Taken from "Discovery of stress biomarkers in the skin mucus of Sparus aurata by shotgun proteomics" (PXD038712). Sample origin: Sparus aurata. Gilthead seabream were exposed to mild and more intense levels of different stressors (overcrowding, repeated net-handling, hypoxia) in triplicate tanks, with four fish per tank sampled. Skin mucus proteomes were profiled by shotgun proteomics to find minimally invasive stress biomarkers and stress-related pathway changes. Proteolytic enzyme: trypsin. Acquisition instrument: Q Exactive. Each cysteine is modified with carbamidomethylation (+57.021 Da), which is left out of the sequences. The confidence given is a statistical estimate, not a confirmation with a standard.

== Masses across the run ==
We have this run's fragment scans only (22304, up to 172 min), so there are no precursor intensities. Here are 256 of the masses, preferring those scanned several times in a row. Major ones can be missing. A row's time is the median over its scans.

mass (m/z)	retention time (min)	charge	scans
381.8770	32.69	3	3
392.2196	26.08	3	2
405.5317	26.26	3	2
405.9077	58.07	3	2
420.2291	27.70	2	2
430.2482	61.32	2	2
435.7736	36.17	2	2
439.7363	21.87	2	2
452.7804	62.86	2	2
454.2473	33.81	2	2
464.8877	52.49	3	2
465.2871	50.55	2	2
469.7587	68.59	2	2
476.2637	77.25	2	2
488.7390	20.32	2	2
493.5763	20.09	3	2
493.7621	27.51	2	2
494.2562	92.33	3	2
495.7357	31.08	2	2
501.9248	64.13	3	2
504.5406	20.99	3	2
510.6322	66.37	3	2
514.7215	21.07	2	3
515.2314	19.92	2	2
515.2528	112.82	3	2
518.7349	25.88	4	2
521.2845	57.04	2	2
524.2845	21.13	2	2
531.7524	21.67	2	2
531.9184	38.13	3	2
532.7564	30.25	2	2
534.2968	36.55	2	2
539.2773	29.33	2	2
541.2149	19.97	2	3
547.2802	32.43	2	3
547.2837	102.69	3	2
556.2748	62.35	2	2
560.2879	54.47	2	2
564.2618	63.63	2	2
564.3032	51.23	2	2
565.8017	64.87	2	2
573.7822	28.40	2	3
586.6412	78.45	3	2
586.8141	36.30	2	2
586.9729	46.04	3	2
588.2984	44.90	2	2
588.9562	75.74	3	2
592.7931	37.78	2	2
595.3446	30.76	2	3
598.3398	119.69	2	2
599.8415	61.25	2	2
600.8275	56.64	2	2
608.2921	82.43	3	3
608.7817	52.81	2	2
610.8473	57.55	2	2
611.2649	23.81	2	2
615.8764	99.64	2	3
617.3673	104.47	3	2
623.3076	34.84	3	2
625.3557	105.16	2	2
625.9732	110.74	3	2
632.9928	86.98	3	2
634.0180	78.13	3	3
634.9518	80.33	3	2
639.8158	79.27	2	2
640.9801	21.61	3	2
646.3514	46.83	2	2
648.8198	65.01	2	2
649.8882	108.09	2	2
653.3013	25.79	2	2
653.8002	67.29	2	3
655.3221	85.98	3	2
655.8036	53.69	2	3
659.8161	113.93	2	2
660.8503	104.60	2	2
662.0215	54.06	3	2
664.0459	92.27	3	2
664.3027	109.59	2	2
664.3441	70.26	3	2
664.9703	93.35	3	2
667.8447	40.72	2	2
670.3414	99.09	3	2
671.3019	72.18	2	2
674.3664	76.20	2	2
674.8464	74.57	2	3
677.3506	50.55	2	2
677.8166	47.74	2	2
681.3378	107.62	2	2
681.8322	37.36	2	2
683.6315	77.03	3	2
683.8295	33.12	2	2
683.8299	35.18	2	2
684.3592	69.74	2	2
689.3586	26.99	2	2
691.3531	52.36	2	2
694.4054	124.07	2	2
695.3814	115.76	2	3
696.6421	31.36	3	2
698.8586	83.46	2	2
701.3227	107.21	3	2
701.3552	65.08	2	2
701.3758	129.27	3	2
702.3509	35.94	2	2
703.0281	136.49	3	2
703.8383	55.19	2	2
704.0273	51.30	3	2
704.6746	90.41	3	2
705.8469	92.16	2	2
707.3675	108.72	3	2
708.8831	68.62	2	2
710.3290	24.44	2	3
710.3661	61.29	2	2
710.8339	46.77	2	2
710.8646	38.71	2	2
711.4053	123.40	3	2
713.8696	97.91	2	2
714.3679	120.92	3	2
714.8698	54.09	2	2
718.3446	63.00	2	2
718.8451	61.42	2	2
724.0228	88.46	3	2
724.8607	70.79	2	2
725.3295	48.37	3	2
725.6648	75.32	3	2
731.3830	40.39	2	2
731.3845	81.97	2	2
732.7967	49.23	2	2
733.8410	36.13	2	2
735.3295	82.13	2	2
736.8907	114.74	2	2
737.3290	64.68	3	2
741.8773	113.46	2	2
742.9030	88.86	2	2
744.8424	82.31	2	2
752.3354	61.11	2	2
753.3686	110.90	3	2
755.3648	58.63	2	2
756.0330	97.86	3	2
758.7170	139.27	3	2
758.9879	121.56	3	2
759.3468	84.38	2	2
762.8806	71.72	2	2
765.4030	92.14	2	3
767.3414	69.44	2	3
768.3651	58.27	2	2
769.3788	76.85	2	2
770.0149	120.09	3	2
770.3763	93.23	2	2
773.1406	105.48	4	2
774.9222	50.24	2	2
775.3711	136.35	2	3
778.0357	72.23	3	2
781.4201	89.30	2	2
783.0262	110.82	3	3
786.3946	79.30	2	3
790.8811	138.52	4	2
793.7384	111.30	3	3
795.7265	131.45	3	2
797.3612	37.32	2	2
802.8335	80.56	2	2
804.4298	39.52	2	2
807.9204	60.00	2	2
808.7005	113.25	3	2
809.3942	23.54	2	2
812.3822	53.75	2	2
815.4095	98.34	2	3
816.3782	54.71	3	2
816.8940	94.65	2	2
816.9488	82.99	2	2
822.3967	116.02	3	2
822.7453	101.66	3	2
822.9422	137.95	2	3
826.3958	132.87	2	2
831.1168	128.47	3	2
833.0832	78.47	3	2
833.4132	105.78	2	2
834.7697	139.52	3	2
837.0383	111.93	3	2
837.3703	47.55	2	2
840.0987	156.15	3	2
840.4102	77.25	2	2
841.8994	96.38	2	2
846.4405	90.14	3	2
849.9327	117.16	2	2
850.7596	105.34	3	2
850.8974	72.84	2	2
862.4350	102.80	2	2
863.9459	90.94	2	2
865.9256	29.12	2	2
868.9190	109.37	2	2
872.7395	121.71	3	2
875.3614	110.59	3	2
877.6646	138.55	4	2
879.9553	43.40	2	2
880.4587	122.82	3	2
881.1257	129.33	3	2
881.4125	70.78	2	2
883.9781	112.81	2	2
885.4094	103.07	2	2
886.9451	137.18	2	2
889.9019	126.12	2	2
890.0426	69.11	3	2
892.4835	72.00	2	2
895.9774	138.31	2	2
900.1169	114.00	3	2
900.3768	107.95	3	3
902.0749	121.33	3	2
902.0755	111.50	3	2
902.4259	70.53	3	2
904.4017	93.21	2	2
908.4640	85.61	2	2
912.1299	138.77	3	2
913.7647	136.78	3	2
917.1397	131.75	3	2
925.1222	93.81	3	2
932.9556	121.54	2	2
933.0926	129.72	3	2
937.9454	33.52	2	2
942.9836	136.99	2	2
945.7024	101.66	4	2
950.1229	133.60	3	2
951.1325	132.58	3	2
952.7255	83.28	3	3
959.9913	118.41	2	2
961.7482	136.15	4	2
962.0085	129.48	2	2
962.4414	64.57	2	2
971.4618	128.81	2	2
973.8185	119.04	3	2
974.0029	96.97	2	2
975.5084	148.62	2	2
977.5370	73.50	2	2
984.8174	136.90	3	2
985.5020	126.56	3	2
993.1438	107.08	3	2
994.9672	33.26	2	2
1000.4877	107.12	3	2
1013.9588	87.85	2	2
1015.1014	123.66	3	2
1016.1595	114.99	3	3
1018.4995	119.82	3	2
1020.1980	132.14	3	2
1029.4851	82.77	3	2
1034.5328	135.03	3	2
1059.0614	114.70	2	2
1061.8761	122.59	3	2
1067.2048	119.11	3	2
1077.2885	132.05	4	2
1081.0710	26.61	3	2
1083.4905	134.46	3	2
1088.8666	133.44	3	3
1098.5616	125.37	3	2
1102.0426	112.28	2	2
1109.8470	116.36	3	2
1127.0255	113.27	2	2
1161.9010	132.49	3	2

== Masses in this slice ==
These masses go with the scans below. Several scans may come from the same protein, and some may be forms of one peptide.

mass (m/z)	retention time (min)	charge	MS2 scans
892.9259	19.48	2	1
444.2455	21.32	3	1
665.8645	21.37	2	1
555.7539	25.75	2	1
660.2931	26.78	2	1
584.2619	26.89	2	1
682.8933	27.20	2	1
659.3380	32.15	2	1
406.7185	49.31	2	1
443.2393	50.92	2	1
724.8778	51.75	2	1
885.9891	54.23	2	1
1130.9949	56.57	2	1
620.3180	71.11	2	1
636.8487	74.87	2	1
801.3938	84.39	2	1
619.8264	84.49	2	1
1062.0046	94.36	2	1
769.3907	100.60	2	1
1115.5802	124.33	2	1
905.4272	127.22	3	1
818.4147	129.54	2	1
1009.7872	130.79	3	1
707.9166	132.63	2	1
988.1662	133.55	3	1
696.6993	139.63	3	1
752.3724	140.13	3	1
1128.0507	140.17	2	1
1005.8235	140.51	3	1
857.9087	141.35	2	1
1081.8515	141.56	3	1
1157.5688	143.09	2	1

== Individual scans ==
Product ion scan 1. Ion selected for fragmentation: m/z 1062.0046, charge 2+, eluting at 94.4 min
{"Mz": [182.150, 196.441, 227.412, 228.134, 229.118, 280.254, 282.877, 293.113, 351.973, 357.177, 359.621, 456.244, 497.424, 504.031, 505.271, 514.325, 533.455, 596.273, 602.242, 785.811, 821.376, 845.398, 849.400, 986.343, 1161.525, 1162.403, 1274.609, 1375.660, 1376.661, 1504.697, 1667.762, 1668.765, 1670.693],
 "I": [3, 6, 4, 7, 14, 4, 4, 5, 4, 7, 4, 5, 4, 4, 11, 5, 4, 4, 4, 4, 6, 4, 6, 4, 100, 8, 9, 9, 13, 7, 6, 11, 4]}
Fragment matches: VQ internal at 228.134, b2 at 229.118, YE internal at 293.113, EVQ internal at 357.177, b4 at 456.244, y5 at 505.271, y8 at 821.376, b7 at 849.400, y11 at 1161.525, y12 at 1274.609, y13 at 1375.660, y13 iso1 at 1376.661, y14 at 1504.697, y15 at 1667.762, y15 iso1 at 1668.765
Best hit: VEVQYETLPGWNSDTSAAR
Reliability: 90%
Source protein: Adenylosuccinate synthetase isozyme 2 (ADSS2, A0A671YIF1)

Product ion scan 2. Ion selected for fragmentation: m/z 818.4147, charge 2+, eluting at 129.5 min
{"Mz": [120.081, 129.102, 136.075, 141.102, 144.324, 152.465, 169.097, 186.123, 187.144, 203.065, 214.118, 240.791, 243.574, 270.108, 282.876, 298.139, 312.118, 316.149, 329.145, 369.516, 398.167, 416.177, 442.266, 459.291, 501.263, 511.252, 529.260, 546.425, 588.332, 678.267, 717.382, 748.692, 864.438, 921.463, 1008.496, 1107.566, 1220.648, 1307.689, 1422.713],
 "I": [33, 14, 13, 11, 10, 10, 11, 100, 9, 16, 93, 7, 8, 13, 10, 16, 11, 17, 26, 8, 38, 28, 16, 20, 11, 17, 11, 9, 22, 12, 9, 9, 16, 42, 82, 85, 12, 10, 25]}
Fragment matches: immonium F at 120.081, y1-H2O at 129.102, a2 at 186.123, DS internal at 203.065, b2 at 214.118, DSI-H2O internal at 298.139, b3-NH3 at 312.118, DSI internal at 316.149, b3 at 329.145, b4-H2O at 398.167, b4 at 416.177, y4-NH3 at 442.266, y4 at 459.291, a5 at 501.263, b5-H2O at 511.252, b5 at 529.260, y5 at 588.332, y6 at 717.382, y7 at 864.438, y8 at 921.463, y9 at 1008.496, y10 at 1107.566, y11 at 1220.648, y12 at 1307.689, y13 at 1422.713
Best hit: NVDSIVSGFEEQLAK
Reliability: 99%
Source protein: Envoplakin-like (LOC115575925, A0A671U1Y1)

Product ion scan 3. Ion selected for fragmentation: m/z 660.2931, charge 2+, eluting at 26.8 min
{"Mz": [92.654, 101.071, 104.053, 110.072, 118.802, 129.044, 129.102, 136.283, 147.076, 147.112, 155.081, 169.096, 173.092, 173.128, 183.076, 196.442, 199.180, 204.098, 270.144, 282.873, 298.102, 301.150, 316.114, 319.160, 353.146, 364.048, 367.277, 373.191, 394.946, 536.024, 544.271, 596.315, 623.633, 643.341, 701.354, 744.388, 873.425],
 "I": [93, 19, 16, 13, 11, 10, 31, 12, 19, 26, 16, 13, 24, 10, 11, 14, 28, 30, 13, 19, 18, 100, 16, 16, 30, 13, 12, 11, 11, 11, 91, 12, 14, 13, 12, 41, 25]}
Fragment matches: immonium Q at 101.071, immonium M at 104.053, y1-H2O at 129.102, y1 at 147.112, a2 at 173.092, b2-H2O at 183.076, b3-H2O at 298.102, y3-H2O at 301.150, b3 at 316.114, y3 at 319.160, y5 at 544.271, y6 at 643.341, y7 at 744.388, y8 at 873.425
Best hit: EADMETVPQGDK
Reliability: 99%
Source protein: Rho-associated protein kinase (ROCK1, A0A671XTD3)

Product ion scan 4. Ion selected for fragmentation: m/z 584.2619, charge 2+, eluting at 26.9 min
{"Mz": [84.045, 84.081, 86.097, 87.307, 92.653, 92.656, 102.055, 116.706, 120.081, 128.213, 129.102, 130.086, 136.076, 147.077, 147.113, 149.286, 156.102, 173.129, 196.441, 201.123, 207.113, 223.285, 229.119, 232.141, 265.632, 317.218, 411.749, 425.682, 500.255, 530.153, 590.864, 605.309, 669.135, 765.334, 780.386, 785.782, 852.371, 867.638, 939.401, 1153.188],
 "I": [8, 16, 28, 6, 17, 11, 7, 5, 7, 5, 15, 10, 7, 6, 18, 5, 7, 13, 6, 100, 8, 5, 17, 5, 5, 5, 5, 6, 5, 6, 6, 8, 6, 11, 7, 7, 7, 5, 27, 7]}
Fragment matches: immonium Q-NH3 at 84.045, immonium K-NH3 at 84.081, immonium L/I at 86.097, y1-H2O at 129.102, y1-NH3 at 130.086, y1 at 147.113, a2 at 201.123, b2 at 229.119, y3 at 317.218, y5 at 605.309, y6 at 765.334, y7 at 852.371, y8 at 939.401
Best hit: DISSCCQGIK
Reliability: 99%
Source protein: TBC1 domain family member 4 (TBC1D4, A0A671UY36)

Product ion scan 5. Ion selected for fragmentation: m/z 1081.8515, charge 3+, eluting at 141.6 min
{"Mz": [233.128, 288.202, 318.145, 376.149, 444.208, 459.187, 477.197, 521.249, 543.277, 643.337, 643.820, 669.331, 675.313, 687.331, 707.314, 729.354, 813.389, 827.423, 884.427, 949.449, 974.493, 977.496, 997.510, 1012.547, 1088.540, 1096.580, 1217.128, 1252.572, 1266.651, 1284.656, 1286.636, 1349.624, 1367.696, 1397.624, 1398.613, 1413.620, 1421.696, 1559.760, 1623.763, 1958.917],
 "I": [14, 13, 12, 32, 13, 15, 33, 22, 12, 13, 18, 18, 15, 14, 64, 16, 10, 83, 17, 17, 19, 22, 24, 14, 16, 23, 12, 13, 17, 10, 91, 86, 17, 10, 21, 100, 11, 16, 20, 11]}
Fragment matches: y2 at 288.202, y5 at 643.337, y11^2+ at 643.820, b6 at 669.331, b8 at 813.389, y7 at 827.423, b9 at 884.427, y8 at 974.493, b10 at 997.510, y9 at 1088.540, b11 at 1096.580, b13-H2O at 1266.651, b13 at 1284.656, y11 at 1286.636, b26^2+ at 1349.624
Best hit: HMSSILGSALVTSPLCDGMPTNFPSPEELR
Reliability: 90%
Source protein: Phosphoinositide phospholipase C (PLCD1, A0A671YCM3)

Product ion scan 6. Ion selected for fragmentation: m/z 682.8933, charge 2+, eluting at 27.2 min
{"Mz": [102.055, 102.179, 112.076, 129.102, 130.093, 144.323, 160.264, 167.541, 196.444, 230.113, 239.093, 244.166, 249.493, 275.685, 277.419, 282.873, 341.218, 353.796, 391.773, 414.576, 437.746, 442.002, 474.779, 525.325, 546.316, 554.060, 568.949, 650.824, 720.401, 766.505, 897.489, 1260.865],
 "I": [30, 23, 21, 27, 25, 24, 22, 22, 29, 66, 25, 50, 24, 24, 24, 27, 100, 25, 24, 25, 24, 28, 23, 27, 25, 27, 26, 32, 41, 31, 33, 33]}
Fragment matches: immonium E at 102.055, y1-H2O at 129.102, y2 at 244.166, y3 at 341.218, b7-NH3 at 720.401, y9 at 897.489
Best hit: KPLEPTASSLPPK
Reliability: 90%
Source protein: a variant or close relative of Envoplakin-like (LOC115575925, A0A671U1Y1)

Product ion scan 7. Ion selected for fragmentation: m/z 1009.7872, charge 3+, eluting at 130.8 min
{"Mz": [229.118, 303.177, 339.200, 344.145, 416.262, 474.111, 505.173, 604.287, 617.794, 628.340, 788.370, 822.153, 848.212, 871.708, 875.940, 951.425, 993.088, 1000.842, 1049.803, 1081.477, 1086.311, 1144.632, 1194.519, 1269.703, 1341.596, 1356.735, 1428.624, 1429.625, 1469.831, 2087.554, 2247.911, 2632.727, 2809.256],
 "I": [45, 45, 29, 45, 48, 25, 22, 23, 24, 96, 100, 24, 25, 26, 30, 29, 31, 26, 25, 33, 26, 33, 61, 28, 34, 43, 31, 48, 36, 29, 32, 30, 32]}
Fragment matches: b2 at 229.118, y2 at 303.177, PLQ internal at 339.200, b3 at 344.145, y3 at 416.262, y5 at 628.340, y6 at 788.370, y9 at 1194.519, y10 at 1341.596, y11 at 1428.624, y11 iso1 at 1429.625
Best hit: DLDLTEQACSPLQQSFNEYCPDIQR
Reliability: 90%
Source protein: Envoplakin-like (LOC115575925, A0A671U1Y1)

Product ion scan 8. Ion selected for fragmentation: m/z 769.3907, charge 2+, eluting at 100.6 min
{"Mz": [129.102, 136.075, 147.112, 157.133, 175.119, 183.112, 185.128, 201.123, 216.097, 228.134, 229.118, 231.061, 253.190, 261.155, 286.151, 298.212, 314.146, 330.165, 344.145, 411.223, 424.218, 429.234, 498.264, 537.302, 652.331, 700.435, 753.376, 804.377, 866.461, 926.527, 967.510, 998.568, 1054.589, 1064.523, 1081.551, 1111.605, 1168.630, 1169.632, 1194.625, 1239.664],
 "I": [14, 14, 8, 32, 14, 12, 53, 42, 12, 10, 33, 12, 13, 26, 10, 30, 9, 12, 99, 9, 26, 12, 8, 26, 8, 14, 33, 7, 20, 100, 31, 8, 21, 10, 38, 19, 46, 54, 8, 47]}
Fragment matches: y1-H2O at 129.102, immonium Y at 136.075, y1 at 147.112, a2 at 201.123, NT internal at 216.097, IN internal at 228.134, b2 at 229.118, DD internal at 231.061, y2 at 261.155, LTD internal at 330.165, b3 at 344.145, y3 at 424.218, y4 at 537.302, y5 at 652.331, y6 at 753.376, y7 at 866.461, y8 at 967.510, y9-NH3 at 1064.523, y9 at 1081.551, y10 at 1194.625
Best hit: IDDINTLTDLYNK
Reliability: 99%
Source protein: a variant or close relative of Envoplakin-like (LOC115575925, A0A671U1Y1)
Likely co-fragmented peptide: ALIAGGGAPEIELAVR [z=2] - y1 at 175.119, b2 at 185.128, b3 at 298.212, y6 at 700.435, y8 at 926.527, y10 at 1054.589, y11 at 1111.605, y12 at 1168.630, y13 at 1239.664

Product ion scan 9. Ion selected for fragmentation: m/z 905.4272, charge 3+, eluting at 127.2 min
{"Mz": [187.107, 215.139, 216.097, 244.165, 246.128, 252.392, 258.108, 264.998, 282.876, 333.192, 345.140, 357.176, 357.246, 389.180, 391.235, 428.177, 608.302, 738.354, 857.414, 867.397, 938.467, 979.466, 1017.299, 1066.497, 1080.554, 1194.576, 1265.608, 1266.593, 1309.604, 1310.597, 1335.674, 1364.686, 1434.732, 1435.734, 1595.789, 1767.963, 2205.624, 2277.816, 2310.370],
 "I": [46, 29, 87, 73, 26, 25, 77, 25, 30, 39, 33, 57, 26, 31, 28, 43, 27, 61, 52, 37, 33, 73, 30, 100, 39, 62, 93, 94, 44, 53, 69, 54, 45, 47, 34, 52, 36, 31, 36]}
Fragment matches: b2 at 215.139, y3 at 391.235, b8 at 857.414, b9-H2O at 938.467, y8 at 979.466, y9 at 1066.497, y11 at 1309.604, y11 iso1 at 1310.597
Best hit: LTNSPCALVASQYGWSGN(+0.98)MERIMK
Reliability: 60%
Could also be: LTNSPCALVASQYGWSGNMER(+0.98)IMK (confidence 10%); something unlisted (confidence 30%)
Too few site-determining ions to place the modification firmly.
Source protein: Endoplasmin (HSP90B1, A0A671XH81), if the peptide is right

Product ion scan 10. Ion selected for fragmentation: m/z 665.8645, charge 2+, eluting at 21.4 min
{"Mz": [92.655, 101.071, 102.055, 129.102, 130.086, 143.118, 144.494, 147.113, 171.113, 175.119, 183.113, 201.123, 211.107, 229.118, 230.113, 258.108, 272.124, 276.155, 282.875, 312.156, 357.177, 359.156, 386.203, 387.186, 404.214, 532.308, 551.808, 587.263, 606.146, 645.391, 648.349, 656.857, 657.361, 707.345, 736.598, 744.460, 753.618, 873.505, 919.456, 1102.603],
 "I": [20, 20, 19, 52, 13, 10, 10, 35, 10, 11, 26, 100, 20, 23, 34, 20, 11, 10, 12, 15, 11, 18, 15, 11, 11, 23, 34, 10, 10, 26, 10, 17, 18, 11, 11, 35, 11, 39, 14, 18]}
Fragment matches: immonium Q at 101.071, a1 at 102.055, y1-H2O at 129.102, y1-NH3 at 130.086, y1 at 147.113, a2 at 201.123, b2-H2O at 211.107, b2 at 229.118, TQ internal at 230.113, QE internal at 258.108, y2 at 276.155, b3-H2O at 312.156, QEV internal at 357.177, TQE internal at 359.156, y3-H2O at 386.203, y3-NH3 at 387.186, y3 at 404.214, y4 at 532.308, y9^2+ at 551.808, b5 at 587.263, y5 at 645.391, precursor-H2O^2+ at 656.857, precursor-H2O^2+ iso1 at 657.361, y6 at 744.460, y7 at 873.505, y9 at 1102.603
Best hit: EVTQEVIKQEK
Reliability: 99%
Source protein: Envoplakin-like (LOC115575925, A0A671U1Y1)

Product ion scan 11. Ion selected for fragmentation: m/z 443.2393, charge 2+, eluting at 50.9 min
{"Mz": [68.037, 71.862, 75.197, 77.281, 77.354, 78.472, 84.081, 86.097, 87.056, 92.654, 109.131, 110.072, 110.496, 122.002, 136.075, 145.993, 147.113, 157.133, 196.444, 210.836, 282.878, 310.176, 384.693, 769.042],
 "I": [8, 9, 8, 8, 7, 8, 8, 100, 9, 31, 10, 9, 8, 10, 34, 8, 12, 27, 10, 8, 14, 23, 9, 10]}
Fragment matches: none made
Best hit: no confident match

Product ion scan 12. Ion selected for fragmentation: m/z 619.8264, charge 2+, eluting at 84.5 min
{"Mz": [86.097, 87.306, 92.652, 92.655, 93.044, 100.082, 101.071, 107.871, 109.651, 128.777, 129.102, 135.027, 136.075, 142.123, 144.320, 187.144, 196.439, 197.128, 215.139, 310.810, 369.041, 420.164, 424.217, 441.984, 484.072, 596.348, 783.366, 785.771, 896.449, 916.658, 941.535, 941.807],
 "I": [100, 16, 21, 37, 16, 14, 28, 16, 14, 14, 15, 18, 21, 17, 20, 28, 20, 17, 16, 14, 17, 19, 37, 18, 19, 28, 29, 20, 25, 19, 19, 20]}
Fragment matches: immonium L/I at 86.097, immonium Q at 101.071, y1-H2O at 129.102, immonium Y at 136.075, a2 at 187.144, b2-H2O at 197.128, b2 at 215.139, y3 at 424.217, y6 at 783.366, y7 at 896.449
Best hit: LTQLDLMNYK
Reliability: 90%
Source protein: Envoplakin-like (LOC115575925, A0A671U1Y1)

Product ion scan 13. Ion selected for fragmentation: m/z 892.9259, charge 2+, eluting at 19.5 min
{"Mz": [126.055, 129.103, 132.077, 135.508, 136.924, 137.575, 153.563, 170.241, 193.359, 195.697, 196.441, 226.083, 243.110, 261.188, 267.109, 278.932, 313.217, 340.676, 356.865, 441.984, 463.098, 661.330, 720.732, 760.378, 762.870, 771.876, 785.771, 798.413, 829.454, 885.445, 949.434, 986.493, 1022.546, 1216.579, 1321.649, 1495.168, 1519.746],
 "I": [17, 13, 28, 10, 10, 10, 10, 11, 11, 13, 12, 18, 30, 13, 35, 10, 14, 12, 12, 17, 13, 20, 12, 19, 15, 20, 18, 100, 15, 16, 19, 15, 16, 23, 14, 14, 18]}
Fragment matches: y1-H2O at 129.103, b2-NH3 at 226.083, b2 at 243.110, y16-H2O^2+ at 762.870, y16^2+ at 771.876, y8 at 798.413, y9 at 885.445, y10 at 986.493, y12 at 1216.579
Best hit: NQPSAATETSPPSGQGQK
Reliability: 90%
Source protein: Si:ch73-173p19.1 (si:ch73-173p19.1, A0A671YFL1)

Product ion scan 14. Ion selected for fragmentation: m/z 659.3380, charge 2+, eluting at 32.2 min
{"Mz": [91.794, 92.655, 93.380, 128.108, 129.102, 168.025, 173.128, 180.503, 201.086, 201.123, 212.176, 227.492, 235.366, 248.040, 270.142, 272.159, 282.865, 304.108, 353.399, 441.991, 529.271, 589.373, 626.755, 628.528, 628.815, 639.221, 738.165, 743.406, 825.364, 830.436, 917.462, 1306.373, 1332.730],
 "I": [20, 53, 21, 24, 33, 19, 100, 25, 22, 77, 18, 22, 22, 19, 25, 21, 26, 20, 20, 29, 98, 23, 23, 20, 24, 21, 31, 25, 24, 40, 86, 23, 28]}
Fragment matches: a2 at 173.128, AE internal at 201.086, b2 at 201.123, b3 at 272.159, y4 at 529.271, y6 at 743.406, y7 at 830.436, y8 at 917.462
Best hit: SIAESSTIPQER
Reliability: 99%
Source protein: COMM domain-containing protein 5 (commd5, A0A671Y4J2)

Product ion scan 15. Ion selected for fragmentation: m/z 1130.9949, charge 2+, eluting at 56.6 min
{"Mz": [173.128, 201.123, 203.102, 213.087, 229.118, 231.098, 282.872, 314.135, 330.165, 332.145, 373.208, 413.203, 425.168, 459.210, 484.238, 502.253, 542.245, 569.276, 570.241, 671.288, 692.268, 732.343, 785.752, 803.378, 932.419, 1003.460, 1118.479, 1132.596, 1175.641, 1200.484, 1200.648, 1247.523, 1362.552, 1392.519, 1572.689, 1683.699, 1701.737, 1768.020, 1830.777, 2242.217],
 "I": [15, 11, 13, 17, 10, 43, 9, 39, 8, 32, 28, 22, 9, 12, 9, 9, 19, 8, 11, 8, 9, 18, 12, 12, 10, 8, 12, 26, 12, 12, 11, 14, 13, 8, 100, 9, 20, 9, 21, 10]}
Fragment matches: TV-CO internal at 173.128, TV internal at 201.123, a2 at 203.102, b2-H2O at 213.087, VE internal at 229.118, b2 at 231.098, b3-H2O at 314.135, ETV internal at 330.165, b3 at 332.145, y3 at 373.208, b4-H2O at 413.203, ETVE internal at 459.210, y4-H2O at 484.238, y4 at 502.253, b5-H2O at 542.245, PIDED internal at 570.241, b6-H2O at 671.288, y6 at 732.343, y7 at 803.378, y8 at 932.419, y9 at 1003.460, y10 at 1118.479, y11 at 1247.523, y12 at 1362.552, y14 at 1572.689, y15 at 1701.737, y16 at 1830.777
Best hit: TETVEEPIDEDAEATEEPEK
Reliability: 99%
Source protein: Endoplasmin (HSP90B1, A0A671XH81)

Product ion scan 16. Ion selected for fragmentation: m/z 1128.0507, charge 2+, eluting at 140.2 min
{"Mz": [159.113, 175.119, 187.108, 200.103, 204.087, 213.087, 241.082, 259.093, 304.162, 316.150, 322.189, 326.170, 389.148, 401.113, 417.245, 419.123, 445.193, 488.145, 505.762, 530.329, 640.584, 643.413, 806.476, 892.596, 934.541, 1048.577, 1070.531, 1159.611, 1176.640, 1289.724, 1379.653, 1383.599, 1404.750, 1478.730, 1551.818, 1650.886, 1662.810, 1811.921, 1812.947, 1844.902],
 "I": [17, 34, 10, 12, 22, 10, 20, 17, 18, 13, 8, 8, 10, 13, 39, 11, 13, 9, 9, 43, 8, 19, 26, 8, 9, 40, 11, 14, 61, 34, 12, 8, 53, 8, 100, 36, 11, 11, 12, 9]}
Fragment matches: a2 at 159.113, y1 at 175.119, b2 at 187.108, EE-H2O internal at 241.082, EE internal at 259.093, y2 at 304.162, b3 at 316.150, ECV internal at 389.148, EEC-H2O internal at 401.113, y3 at 417.245, EEC internal at 419.123, b4 at 445.193, y4 at 530.329, y5 at 643.413, y6 at 806.476, y7 at 934.541, y8 at 1048.577, y9-NH3 at 1159.611, y9 at 1176.640, y10 at 1289.724, y11 at 1404.750, y12 at 1551.818, y13 at 1650.886
Best hit: SVEECVFDLQNQYILLER
Reliability: 99%
Source protein: Envoplakin-like (LOC115575925, A0A671U1Y1)

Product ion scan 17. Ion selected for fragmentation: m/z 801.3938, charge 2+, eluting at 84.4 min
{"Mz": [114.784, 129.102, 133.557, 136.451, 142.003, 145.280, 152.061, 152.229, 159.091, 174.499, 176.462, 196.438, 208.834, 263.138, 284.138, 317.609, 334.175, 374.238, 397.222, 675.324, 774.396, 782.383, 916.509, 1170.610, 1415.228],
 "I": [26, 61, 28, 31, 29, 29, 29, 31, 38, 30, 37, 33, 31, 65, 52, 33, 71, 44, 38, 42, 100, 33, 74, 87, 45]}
Fragment matches: y1-H2O at 129.102, immonium W at 159.091, y4 at 374.238, PWI internal at 397.222, y7 at 675.324, y8 at 774.396, y11 at 1170.610
Best hit: EASGSPWIVEGDGGLK
Reliability: 90%
Source protein: Inositol-tetrakisphosphate 1-kinase (ITPK1, A0A671WA26)

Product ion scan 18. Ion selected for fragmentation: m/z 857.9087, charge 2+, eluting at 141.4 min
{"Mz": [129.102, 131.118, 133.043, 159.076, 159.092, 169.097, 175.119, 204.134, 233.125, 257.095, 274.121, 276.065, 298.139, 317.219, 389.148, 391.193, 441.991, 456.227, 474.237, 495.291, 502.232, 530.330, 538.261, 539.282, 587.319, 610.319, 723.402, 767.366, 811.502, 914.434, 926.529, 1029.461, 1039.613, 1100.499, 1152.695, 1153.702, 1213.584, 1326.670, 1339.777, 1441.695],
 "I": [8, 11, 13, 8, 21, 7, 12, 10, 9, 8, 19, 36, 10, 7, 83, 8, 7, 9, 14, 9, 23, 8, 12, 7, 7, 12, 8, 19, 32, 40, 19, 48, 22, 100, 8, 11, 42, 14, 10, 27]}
Fragment matches: immonium C(cam) at 133.043, y1 at 175.119, b2 at 274.121, CD internal at 276.065, b3 at 389.148, y3 at 391.193, a4 at 474.237, b4 at 502.232, y4 at 538.261, y6 at 767.366, y7 at 914.434, y8 at 1029.461, y9 at 1100.499, y10 at 1213.584, y11 at 1326.670, y12 at 1441.695
Best hit: ICDLLADFTQFSER
Reliability: 99%
Source protein: Adenylosuccinate synthetase isozyme 2 (ADSS2, A0A671YIF1)
Likely co-fragmented peptide: ASGCWLLDPALAAALGK [z=2] - b2 at 159.076, y2 at 204.134, y3 at 317.219, y6 at 530.330, y9 at 811.502, y10 at 926.529, y11 at 1039.613, y12 at 1152.695

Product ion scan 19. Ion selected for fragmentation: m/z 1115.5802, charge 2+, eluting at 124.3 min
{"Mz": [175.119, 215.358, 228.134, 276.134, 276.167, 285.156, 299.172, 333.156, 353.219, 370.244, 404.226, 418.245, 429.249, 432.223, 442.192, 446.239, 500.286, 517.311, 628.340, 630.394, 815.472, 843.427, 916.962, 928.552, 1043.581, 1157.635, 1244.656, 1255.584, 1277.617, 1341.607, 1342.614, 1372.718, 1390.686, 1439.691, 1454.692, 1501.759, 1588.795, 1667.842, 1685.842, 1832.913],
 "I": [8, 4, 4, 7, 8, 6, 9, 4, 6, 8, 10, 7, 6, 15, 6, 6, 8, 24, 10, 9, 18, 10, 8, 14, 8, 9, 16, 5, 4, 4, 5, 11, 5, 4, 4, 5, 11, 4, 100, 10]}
Fragment matches: y1 at 175.119, GIG internal at 228.134, GAF internal at 276.134, y2 at 276.167, IGQ internal at 299.172, y3 at 404.226, PSEQ internal at 442.192, y4-NH3 at 500.286, y4 at 517.311, y5 at 630.394, y7 at 815.472, y15^2+ at 843.427, y16^2+ at 916.962, y8 at 928.552, y9 at 1043.581, y10 at 1157.635, y11 at 1244.656, y12 at 1372.718, b15-H2O at 1454.692, y13 at 1501.759, y14 at 1588.795, y15-H2O at 1667.842, y15 at 1685.842, y16 at 1832.913
Best hit: VGIGAFPSEQSNDIGQLLQTR
Reliability: 99%
Source protein: Adenylosuccinate synthetase isozyme 2 (ADSS2, A0A671YIF1)

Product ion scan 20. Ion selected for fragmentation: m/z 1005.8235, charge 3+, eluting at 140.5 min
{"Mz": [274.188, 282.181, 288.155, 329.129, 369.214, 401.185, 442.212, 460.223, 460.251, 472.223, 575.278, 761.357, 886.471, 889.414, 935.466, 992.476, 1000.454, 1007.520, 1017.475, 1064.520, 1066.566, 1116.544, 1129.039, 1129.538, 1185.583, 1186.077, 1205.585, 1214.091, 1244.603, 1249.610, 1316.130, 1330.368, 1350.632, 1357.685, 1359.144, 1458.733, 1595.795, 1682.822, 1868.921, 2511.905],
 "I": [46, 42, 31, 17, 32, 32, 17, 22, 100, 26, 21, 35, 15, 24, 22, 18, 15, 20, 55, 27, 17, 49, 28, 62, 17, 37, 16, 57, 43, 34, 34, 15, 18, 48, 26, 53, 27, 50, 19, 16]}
Fragment matches: y2 at 274.188, b3-H2O at 282.181, SLS internal at 288.155, b4-H2O at 369.214, y4 at 460.251, y5 at 575.278, y6 at 761.357, y7 at 889.414, y17^2+ at 992.476, y8-NH3 at 1000.454, y8 at 1017.475, y9 at 1116.544, y20^2+ at 1129.039, b12-H2O at 1129.538, y21^2+ at 1185.583, y21^2+ iso1 at 1186.077, y22-NH3^2+ at 1205.585, y22^2+ at 1214.091, y10 at 1244.603, y23^2+ at 1249.610, y11 at 1357.685, y12 at 1458.733, y13 at 1595.795, y14 at 1682.822, y16 at 1868.921
Best hit: VSLSMAGIMAADSVSHTLQVQQWDGEVR
Reliability: 99%
Source protein: Ubiquitin carboxyl-terminal hydrolase (USP5, A0A671YFJ7)

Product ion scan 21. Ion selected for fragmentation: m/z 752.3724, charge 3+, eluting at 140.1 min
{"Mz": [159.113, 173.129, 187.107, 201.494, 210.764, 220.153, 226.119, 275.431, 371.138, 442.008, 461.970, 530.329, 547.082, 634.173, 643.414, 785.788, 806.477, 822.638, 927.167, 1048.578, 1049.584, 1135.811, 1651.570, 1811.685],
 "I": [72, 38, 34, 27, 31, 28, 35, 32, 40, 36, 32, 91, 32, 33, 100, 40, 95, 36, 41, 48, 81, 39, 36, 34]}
Same neutral mass as scan 16, in a different charge state and at about the same time. Recurring here: scan 16's b2, y4, y5, y6 and y8.
Fragment matches: a2 at 159.113, b2 at 187.107, y4 at 530.329, y5 at 643.414, y6 at 806.477, y8 at 1048.578
Best hit: SVEECVFDLQNQYILLER
Reliability: 90%
Source protein: Envoplakin-like (LOC115575925, A0A671U1Y1)

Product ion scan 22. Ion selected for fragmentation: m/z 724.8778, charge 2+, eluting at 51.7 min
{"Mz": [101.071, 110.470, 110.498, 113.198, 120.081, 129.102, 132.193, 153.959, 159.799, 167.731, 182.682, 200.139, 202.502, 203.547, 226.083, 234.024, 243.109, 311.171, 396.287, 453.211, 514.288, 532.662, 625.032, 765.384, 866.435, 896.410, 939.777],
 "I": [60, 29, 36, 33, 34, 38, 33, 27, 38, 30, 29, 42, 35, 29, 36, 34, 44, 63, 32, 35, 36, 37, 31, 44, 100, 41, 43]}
Fragment matches: a1 at 101.071, immonium F at 120.081, y1-H2O at 129.102, b2-NH3 at 226.083, b2 at 243.109, b4-NH3 at 453.211, y6 at 765.384, y7 at 866.435
Best hit: QNINITFQQQSK
Reliability: 90%
Source protein: Envoplakin-like (LOC115575925, A0A671U1Y1)

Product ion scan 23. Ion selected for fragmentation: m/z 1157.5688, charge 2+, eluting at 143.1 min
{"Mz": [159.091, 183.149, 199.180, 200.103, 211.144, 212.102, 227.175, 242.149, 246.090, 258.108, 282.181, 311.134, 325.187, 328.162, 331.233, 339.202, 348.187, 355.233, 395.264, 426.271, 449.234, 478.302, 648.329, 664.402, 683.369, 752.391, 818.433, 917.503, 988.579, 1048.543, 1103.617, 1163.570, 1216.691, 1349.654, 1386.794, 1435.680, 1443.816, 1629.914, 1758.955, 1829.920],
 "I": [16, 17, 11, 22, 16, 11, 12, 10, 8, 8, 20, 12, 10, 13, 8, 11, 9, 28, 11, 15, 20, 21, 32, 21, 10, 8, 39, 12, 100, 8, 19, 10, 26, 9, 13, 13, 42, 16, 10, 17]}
Fragment matches: none made
Best hit: QGVGGSPLLTDADLAAFDEFYK
Reliability: 60%
Could also be: something unlisted (confidence 40%)
Source protein: Cell cycle associated protein 1b (CAPRIN1, A0A671X9Y5), if the peptide is right
Likely co-fragmented peptide: LLQAQESVGGILDPNLSVFLAK [z=2] - b2 at 227.175, y3 at 331.233, b3 at 355.233, b4 at 426.271, y4 at 478.302, y6 at 664.402, b6 at 683.369, y9 at 988.579, y10 at 1103.617, y11 at 1216.691, y13 at 1386.794, y14 at 1443.816, y16 at 1629.914, y17 at 1758.955

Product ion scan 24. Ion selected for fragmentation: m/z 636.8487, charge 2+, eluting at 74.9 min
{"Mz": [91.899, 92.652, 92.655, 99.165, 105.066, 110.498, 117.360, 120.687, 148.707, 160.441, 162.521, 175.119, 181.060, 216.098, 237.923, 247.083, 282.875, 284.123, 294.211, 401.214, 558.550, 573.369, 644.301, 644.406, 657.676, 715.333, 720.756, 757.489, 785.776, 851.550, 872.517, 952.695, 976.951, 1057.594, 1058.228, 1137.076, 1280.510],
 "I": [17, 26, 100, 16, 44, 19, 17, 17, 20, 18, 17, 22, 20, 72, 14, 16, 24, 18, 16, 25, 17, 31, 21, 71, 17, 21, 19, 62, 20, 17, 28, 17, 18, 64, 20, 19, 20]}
Fragment matches: y1 at 175.119, b2 at 216.098, y5 at 573.369, y6 at 644.406, y7 at 757.489, y8 at 872.517, y10 at 1057.594
Best hit: SQANDLAVLVSR
Reliability: 99%
Source protein: Envoplakin-like (LOC115575925, A0A671U1Y1)

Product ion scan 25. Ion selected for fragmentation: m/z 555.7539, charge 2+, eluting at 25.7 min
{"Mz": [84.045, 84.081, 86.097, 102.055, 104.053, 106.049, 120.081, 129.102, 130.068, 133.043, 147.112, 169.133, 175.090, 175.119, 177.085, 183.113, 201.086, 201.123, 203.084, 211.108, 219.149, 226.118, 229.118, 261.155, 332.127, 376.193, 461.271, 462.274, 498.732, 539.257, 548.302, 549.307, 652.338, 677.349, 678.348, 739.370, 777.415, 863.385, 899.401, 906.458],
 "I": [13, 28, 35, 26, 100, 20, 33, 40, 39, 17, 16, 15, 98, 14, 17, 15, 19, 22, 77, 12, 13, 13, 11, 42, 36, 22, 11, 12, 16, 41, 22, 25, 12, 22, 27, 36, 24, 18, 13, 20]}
Fragment matches: immonium L/I at 86.097, immonium C(cam) at 133.043, y1 at 175.119, y3 at 376.193, y8^2+ at 498.732, y4 at 539.257, y5 at 652.338, y6 at 739.370, y7 at 899.401
Best hit: NPCSLYSNR
Reliability: 99%
Source protein: VWFD domain-containing protein (A0A671WTC0)
Likely co-fragmented peptide: MAEVESSINK [z=2] - y1 at 147.112, b2 at 203.084, y2 at 261.155, b3 at 332.127, y4 at 461.271, y5 at 548.302, y6 at 677.349

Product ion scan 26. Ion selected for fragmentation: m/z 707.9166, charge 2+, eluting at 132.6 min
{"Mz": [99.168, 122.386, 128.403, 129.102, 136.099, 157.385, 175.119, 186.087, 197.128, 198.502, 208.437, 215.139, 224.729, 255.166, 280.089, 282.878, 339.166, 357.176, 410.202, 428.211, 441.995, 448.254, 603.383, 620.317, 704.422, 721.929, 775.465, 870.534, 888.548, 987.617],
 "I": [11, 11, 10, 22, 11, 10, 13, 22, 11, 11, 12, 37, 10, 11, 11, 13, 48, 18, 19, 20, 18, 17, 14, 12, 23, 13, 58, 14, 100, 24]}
Fragment matches: y1 at 175.119, NA internal at 186.087, a2 at 215.139, b3-H2O at 339.166, b3 at 357.176, b4-H2O at 410.202, b4 at 428.211, y5 at 603.383, y6 at 704.422, y7 at 775.465, y8-H2O at 870.534, y8 at 888.548, y9 at 987.617
Best hit: EINAVIATLTTLR
Reliability: 99%
Source protein: Envoplakin-like (LOC115575925, A0A671U1Y1)

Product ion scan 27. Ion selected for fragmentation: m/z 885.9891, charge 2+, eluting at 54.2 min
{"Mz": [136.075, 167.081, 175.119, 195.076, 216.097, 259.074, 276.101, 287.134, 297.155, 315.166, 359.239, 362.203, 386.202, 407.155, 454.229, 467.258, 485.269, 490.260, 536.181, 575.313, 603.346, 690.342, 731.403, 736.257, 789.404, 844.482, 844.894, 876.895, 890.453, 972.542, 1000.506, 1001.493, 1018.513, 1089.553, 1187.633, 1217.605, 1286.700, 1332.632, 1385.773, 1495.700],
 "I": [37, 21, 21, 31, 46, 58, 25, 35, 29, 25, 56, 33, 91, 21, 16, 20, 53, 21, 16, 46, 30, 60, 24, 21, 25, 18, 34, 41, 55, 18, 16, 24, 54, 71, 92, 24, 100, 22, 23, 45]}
Fragment matches: SQA internal at 287.134, b3-H2O at 297.155, b3 at 315.166, y3 at 362.203, b4 at 386.202, b5-H2O at 467.258, b5 at 485.269, y4 at 490.260, y5 at 603.346, y6 at 731.403, y7 at 844.482, y8 at 972.542, y10 at 1187.633, y11 at 1286.700, y12 at 1385.773
Best hit: VSQAVVSQQLQLQSQK
Reliability: 99%
Source protein: Envoplakin-like (LOC115575925, A0A671U1Y1)
Likely co-fragmented peptide: QM(+15.99)YDQAQTVDTDALR [z=2] - y1 at 175.119, b2 at 276.101, y3 at 359.239, y5 at 575.313, y6 at 690.342, y7 at 789.404, y8 at 890.453, y9 at 1018.513, y10 at 1089.553, y11 at 1217.605, y12 at 1332.632, y13 at 1495.700

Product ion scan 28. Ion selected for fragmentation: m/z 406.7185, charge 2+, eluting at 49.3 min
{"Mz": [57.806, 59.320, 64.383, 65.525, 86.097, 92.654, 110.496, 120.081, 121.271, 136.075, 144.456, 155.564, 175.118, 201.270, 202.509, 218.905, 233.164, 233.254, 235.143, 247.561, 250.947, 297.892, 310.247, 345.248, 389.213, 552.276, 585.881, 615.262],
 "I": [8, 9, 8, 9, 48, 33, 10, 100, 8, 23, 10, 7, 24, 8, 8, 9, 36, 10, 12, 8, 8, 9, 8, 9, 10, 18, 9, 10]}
Fragment matches: none made
Best hit: no reliable match

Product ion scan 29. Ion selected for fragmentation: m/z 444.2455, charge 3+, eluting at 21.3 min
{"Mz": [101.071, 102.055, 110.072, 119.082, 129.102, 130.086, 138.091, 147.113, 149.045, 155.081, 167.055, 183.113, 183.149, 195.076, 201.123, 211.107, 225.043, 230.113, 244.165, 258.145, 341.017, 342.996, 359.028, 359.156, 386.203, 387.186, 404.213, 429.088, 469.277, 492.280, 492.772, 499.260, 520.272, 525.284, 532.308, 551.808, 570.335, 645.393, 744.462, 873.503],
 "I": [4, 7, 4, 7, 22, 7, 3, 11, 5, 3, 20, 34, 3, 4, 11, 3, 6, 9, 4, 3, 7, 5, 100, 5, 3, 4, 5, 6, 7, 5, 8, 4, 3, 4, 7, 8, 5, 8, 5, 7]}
Same neutral mass as scan 10, at another charge and at about the same time. Shared peaks include scan 10's y1, y3, y4, y5, y6, y7 and y9^2+.
Fragment matches: immonium Q at 101.071, a1 at 102.055, y1-H2O at 129.102, y1-NH3 at 130.086, y1 at 147.113, a2 at 201.123, b2-H2O at 211.107, y2-H2O at 258.145, TQE internal at 359.156, y3-H2O at 386.203, y3-NH3 at 387.186, y3 at 404.213, y8-H2O^2+ at 492.280, y8-NH3^2+ at 492.772, y4 at 532.308, y9^2+ at 551.808, y5 at 645.393, y6 at 744.462, y7 at 873.503
Best hit: EVTQEVIKQEK
Reliability: 99%
Source protein: Envoplakin-like (LOC115575925, A0A671U1Y1)

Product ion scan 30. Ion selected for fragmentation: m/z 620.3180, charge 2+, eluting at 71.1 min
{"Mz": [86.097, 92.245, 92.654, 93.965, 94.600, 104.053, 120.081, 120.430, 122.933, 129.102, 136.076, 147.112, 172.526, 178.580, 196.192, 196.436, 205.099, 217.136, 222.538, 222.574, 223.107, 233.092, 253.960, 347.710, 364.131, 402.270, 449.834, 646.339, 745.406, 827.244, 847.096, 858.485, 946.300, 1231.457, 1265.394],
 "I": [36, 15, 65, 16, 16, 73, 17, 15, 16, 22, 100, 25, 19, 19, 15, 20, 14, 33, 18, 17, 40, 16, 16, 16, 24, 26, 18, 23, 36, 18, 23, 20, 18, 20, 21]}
Fragment matches: immonium L/I at 86.097, immonium M at 104.053, y1-H2O at 129.102, immonium Y at 136.076, y1 at 147.112, a2 at 223.107, b2-H2O at 233.092, b3-H2O at 364.131, y4 at 402.270, y6 at 646.339, y7 at 745.406, y8 at 858.485
Best hit: YSMLVEDGVVK
Reliability: 99%
Source protein: Peroxiredoxin-5 (PRDX5, G0T336)

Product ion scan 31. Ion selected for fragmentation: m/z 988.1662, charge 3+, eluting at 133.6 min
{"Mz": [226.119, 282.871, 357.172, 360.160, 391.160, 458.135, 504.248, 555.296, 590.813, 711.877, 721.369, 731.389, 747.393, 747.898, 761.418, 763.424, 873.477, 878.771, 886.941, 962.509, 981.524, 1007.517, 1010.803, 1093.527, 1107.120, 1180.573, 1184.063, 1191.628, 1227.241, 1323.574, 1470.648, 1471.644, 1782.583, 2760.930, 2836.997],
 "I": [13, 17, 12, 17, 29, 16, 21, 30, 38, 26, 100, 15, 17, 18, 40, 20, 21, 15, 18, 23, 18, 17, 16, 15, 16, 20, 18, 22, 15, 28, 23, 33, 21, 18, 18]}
Fragment matches: b5 at 504.248, b10^2+ at 555.296, b11^2+ at 590.813, b13^2+ at 711.877, y7 at 721.369, b7 at 731.389, b14^2+ at 747.393, b14^2+ iso1 at 747.898, y9 at 962.509, b9 at 981.524, y11 at 1191.628
Best hit: (-17.03)-QIAAHNILHQAIEAYDTQLQPSTTTSK
Reliability: 90%
Source protein: Envoplakin-like (LOC115575925, A0A671U1Y1)

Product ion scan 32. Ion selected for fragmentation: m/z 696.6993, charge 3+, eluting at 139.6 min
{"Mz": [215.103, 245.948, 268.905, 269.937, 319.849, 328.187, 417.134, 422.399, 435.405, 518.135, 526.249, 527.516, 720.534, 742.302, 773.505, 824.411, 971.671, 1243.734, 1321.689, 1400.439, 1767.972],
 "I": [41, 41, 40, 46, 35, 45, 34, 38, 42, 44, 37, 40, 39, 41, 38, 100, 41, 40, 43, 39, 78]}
Fragment matches: b2 at 215.103, b3 at 328.187, y15^2+ at 824.411
Best hit: VDLLGQAYDELGQLAGNRR
Reliability: 60%
Could also be: something unlisted (confidence 40%)
Source protein: Spectrin beta chain (SPTBN2, A0A671YL93), if the peptide is right

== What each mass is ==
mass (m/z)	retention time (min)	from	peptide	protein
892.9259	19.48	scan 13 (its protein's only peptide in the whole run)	NQPSAATETSPPSGQGQK	si:ch73-173p19.1 (rests on one peptide)
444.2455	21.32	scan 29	EVTQEVIKQEK	Envoplakin-like (A0A671U1Y1)
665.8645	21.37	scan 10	EVTQEVIKQEK	Envoplakin-like (A0A671U1Y1)
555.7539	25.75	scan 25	NPCSLYSNR	VWFD domain-containing protein (A0A671WTC0)
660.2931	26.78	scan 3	EADMETVPQGDK	ROCK1
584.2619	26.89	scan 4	DISSCCQGIK	TBC1D4
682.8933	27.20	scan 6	KPLEPTASSLPPK	a variant or close relative of Envoplakin-like (A0A671U1Y1)
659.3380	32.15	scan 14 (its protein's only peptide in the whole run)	SIAESSTIPQER	commd5 (rests on one peptide)
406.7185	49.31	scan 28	unknown	-
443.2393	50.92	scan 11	unknown	-
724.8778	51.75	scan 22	QNINITFQQQSK	Envoplakin-like (A0A671U1Y1)
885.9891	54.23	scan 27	VSQAVVSQQLQLQSQK	Envoplakin-like (A0A671U1Y1)
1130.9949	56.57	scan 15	TETVEEPIDEDAEATEEPEK	HSP90B1
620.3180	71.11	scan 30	YSMLVEDGVVK	PRDX5
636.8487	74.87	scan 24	SQANDLAVLVSR	Envoplakin-like (A0A671U1Y1)
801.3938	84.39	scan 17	EASGSPWIVEGDGGLK	ITPK1
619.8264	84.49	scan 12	LTQLDLMNYK	Envoplakin-like (A0A671U1Y1)
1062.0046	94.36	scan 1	VEVQYETLPGWNSDTSAAR	ADSS2
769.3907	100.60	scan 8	IDDINTLTDLYNK	a variant or close relative of Envoplakin-like (A0A671U1Y1)
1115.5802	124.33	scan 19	VGIGAFPSEQSNDIGQLLQTR	ADSS2
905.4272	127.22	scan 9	LTNSPCALVASQYGWSGN(+0.98)MERIMK (uncertain)	HSP90B1, if the peptide is right
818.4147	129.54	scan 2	NVDSIVSGFEEQLAK	Envoplakin-like (A0A671U1Y1)
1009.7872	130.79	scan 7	DLDLTEQACSPLQQSFNEYCPDIQR	Envoplakin-like (A0A671U1Y1)
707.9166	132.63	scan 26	EINAVIATLTTLR	Envoplakin-like (A0A671U1Y1)
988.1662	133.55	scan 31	(-17.03)-QIAAHNILHQAIEAYDTQLQPSTTTSK	Envoplakin-like (A0A671U1Y1)
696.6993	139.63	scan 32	VDLLGQAYDELGQLAGNRR (uncertain)	SPTBN2, if the peptide is right
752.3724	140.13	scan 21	SVEECVFDLQNQYILLER	Envoplakin-like (A0A671U1Y1)
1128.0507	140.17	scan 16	SVEECVFDLQNQYILLER	Envoplakin-like (A0A671U1Y1)
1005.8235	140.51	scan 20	VSLSMAGIMAADSVSHTLQVQQWDGEVR	USP5
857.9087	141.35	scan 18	ICDLLADFTQFSER	ADSS2
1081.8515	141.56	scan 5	HMSSILGSALVTSPLCDGMPTNFPSPEELR	PLCD1
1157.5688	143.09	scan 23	QGVGGSPLLTDADLAAFDEFYK (uncertain)	CAPRIN1, if the peptide is right

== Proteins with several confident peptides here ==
- Scans 1, 18 and 19: 3 peptides of Adenylosuccinate synthetase isozyme 2 (ADSS2, A0A671YIF1). These scans cover residues 228-241, 351-371 and 445-463 of its 503 residues.
- Scans 2, 6, 7, 8, 10, 12, 16, 21, 22, 24, 26, 27, 29 and 31: 12 peptides of Envoplakin-like (LOC115575925, A0A671U1Y1) or of its close relatives.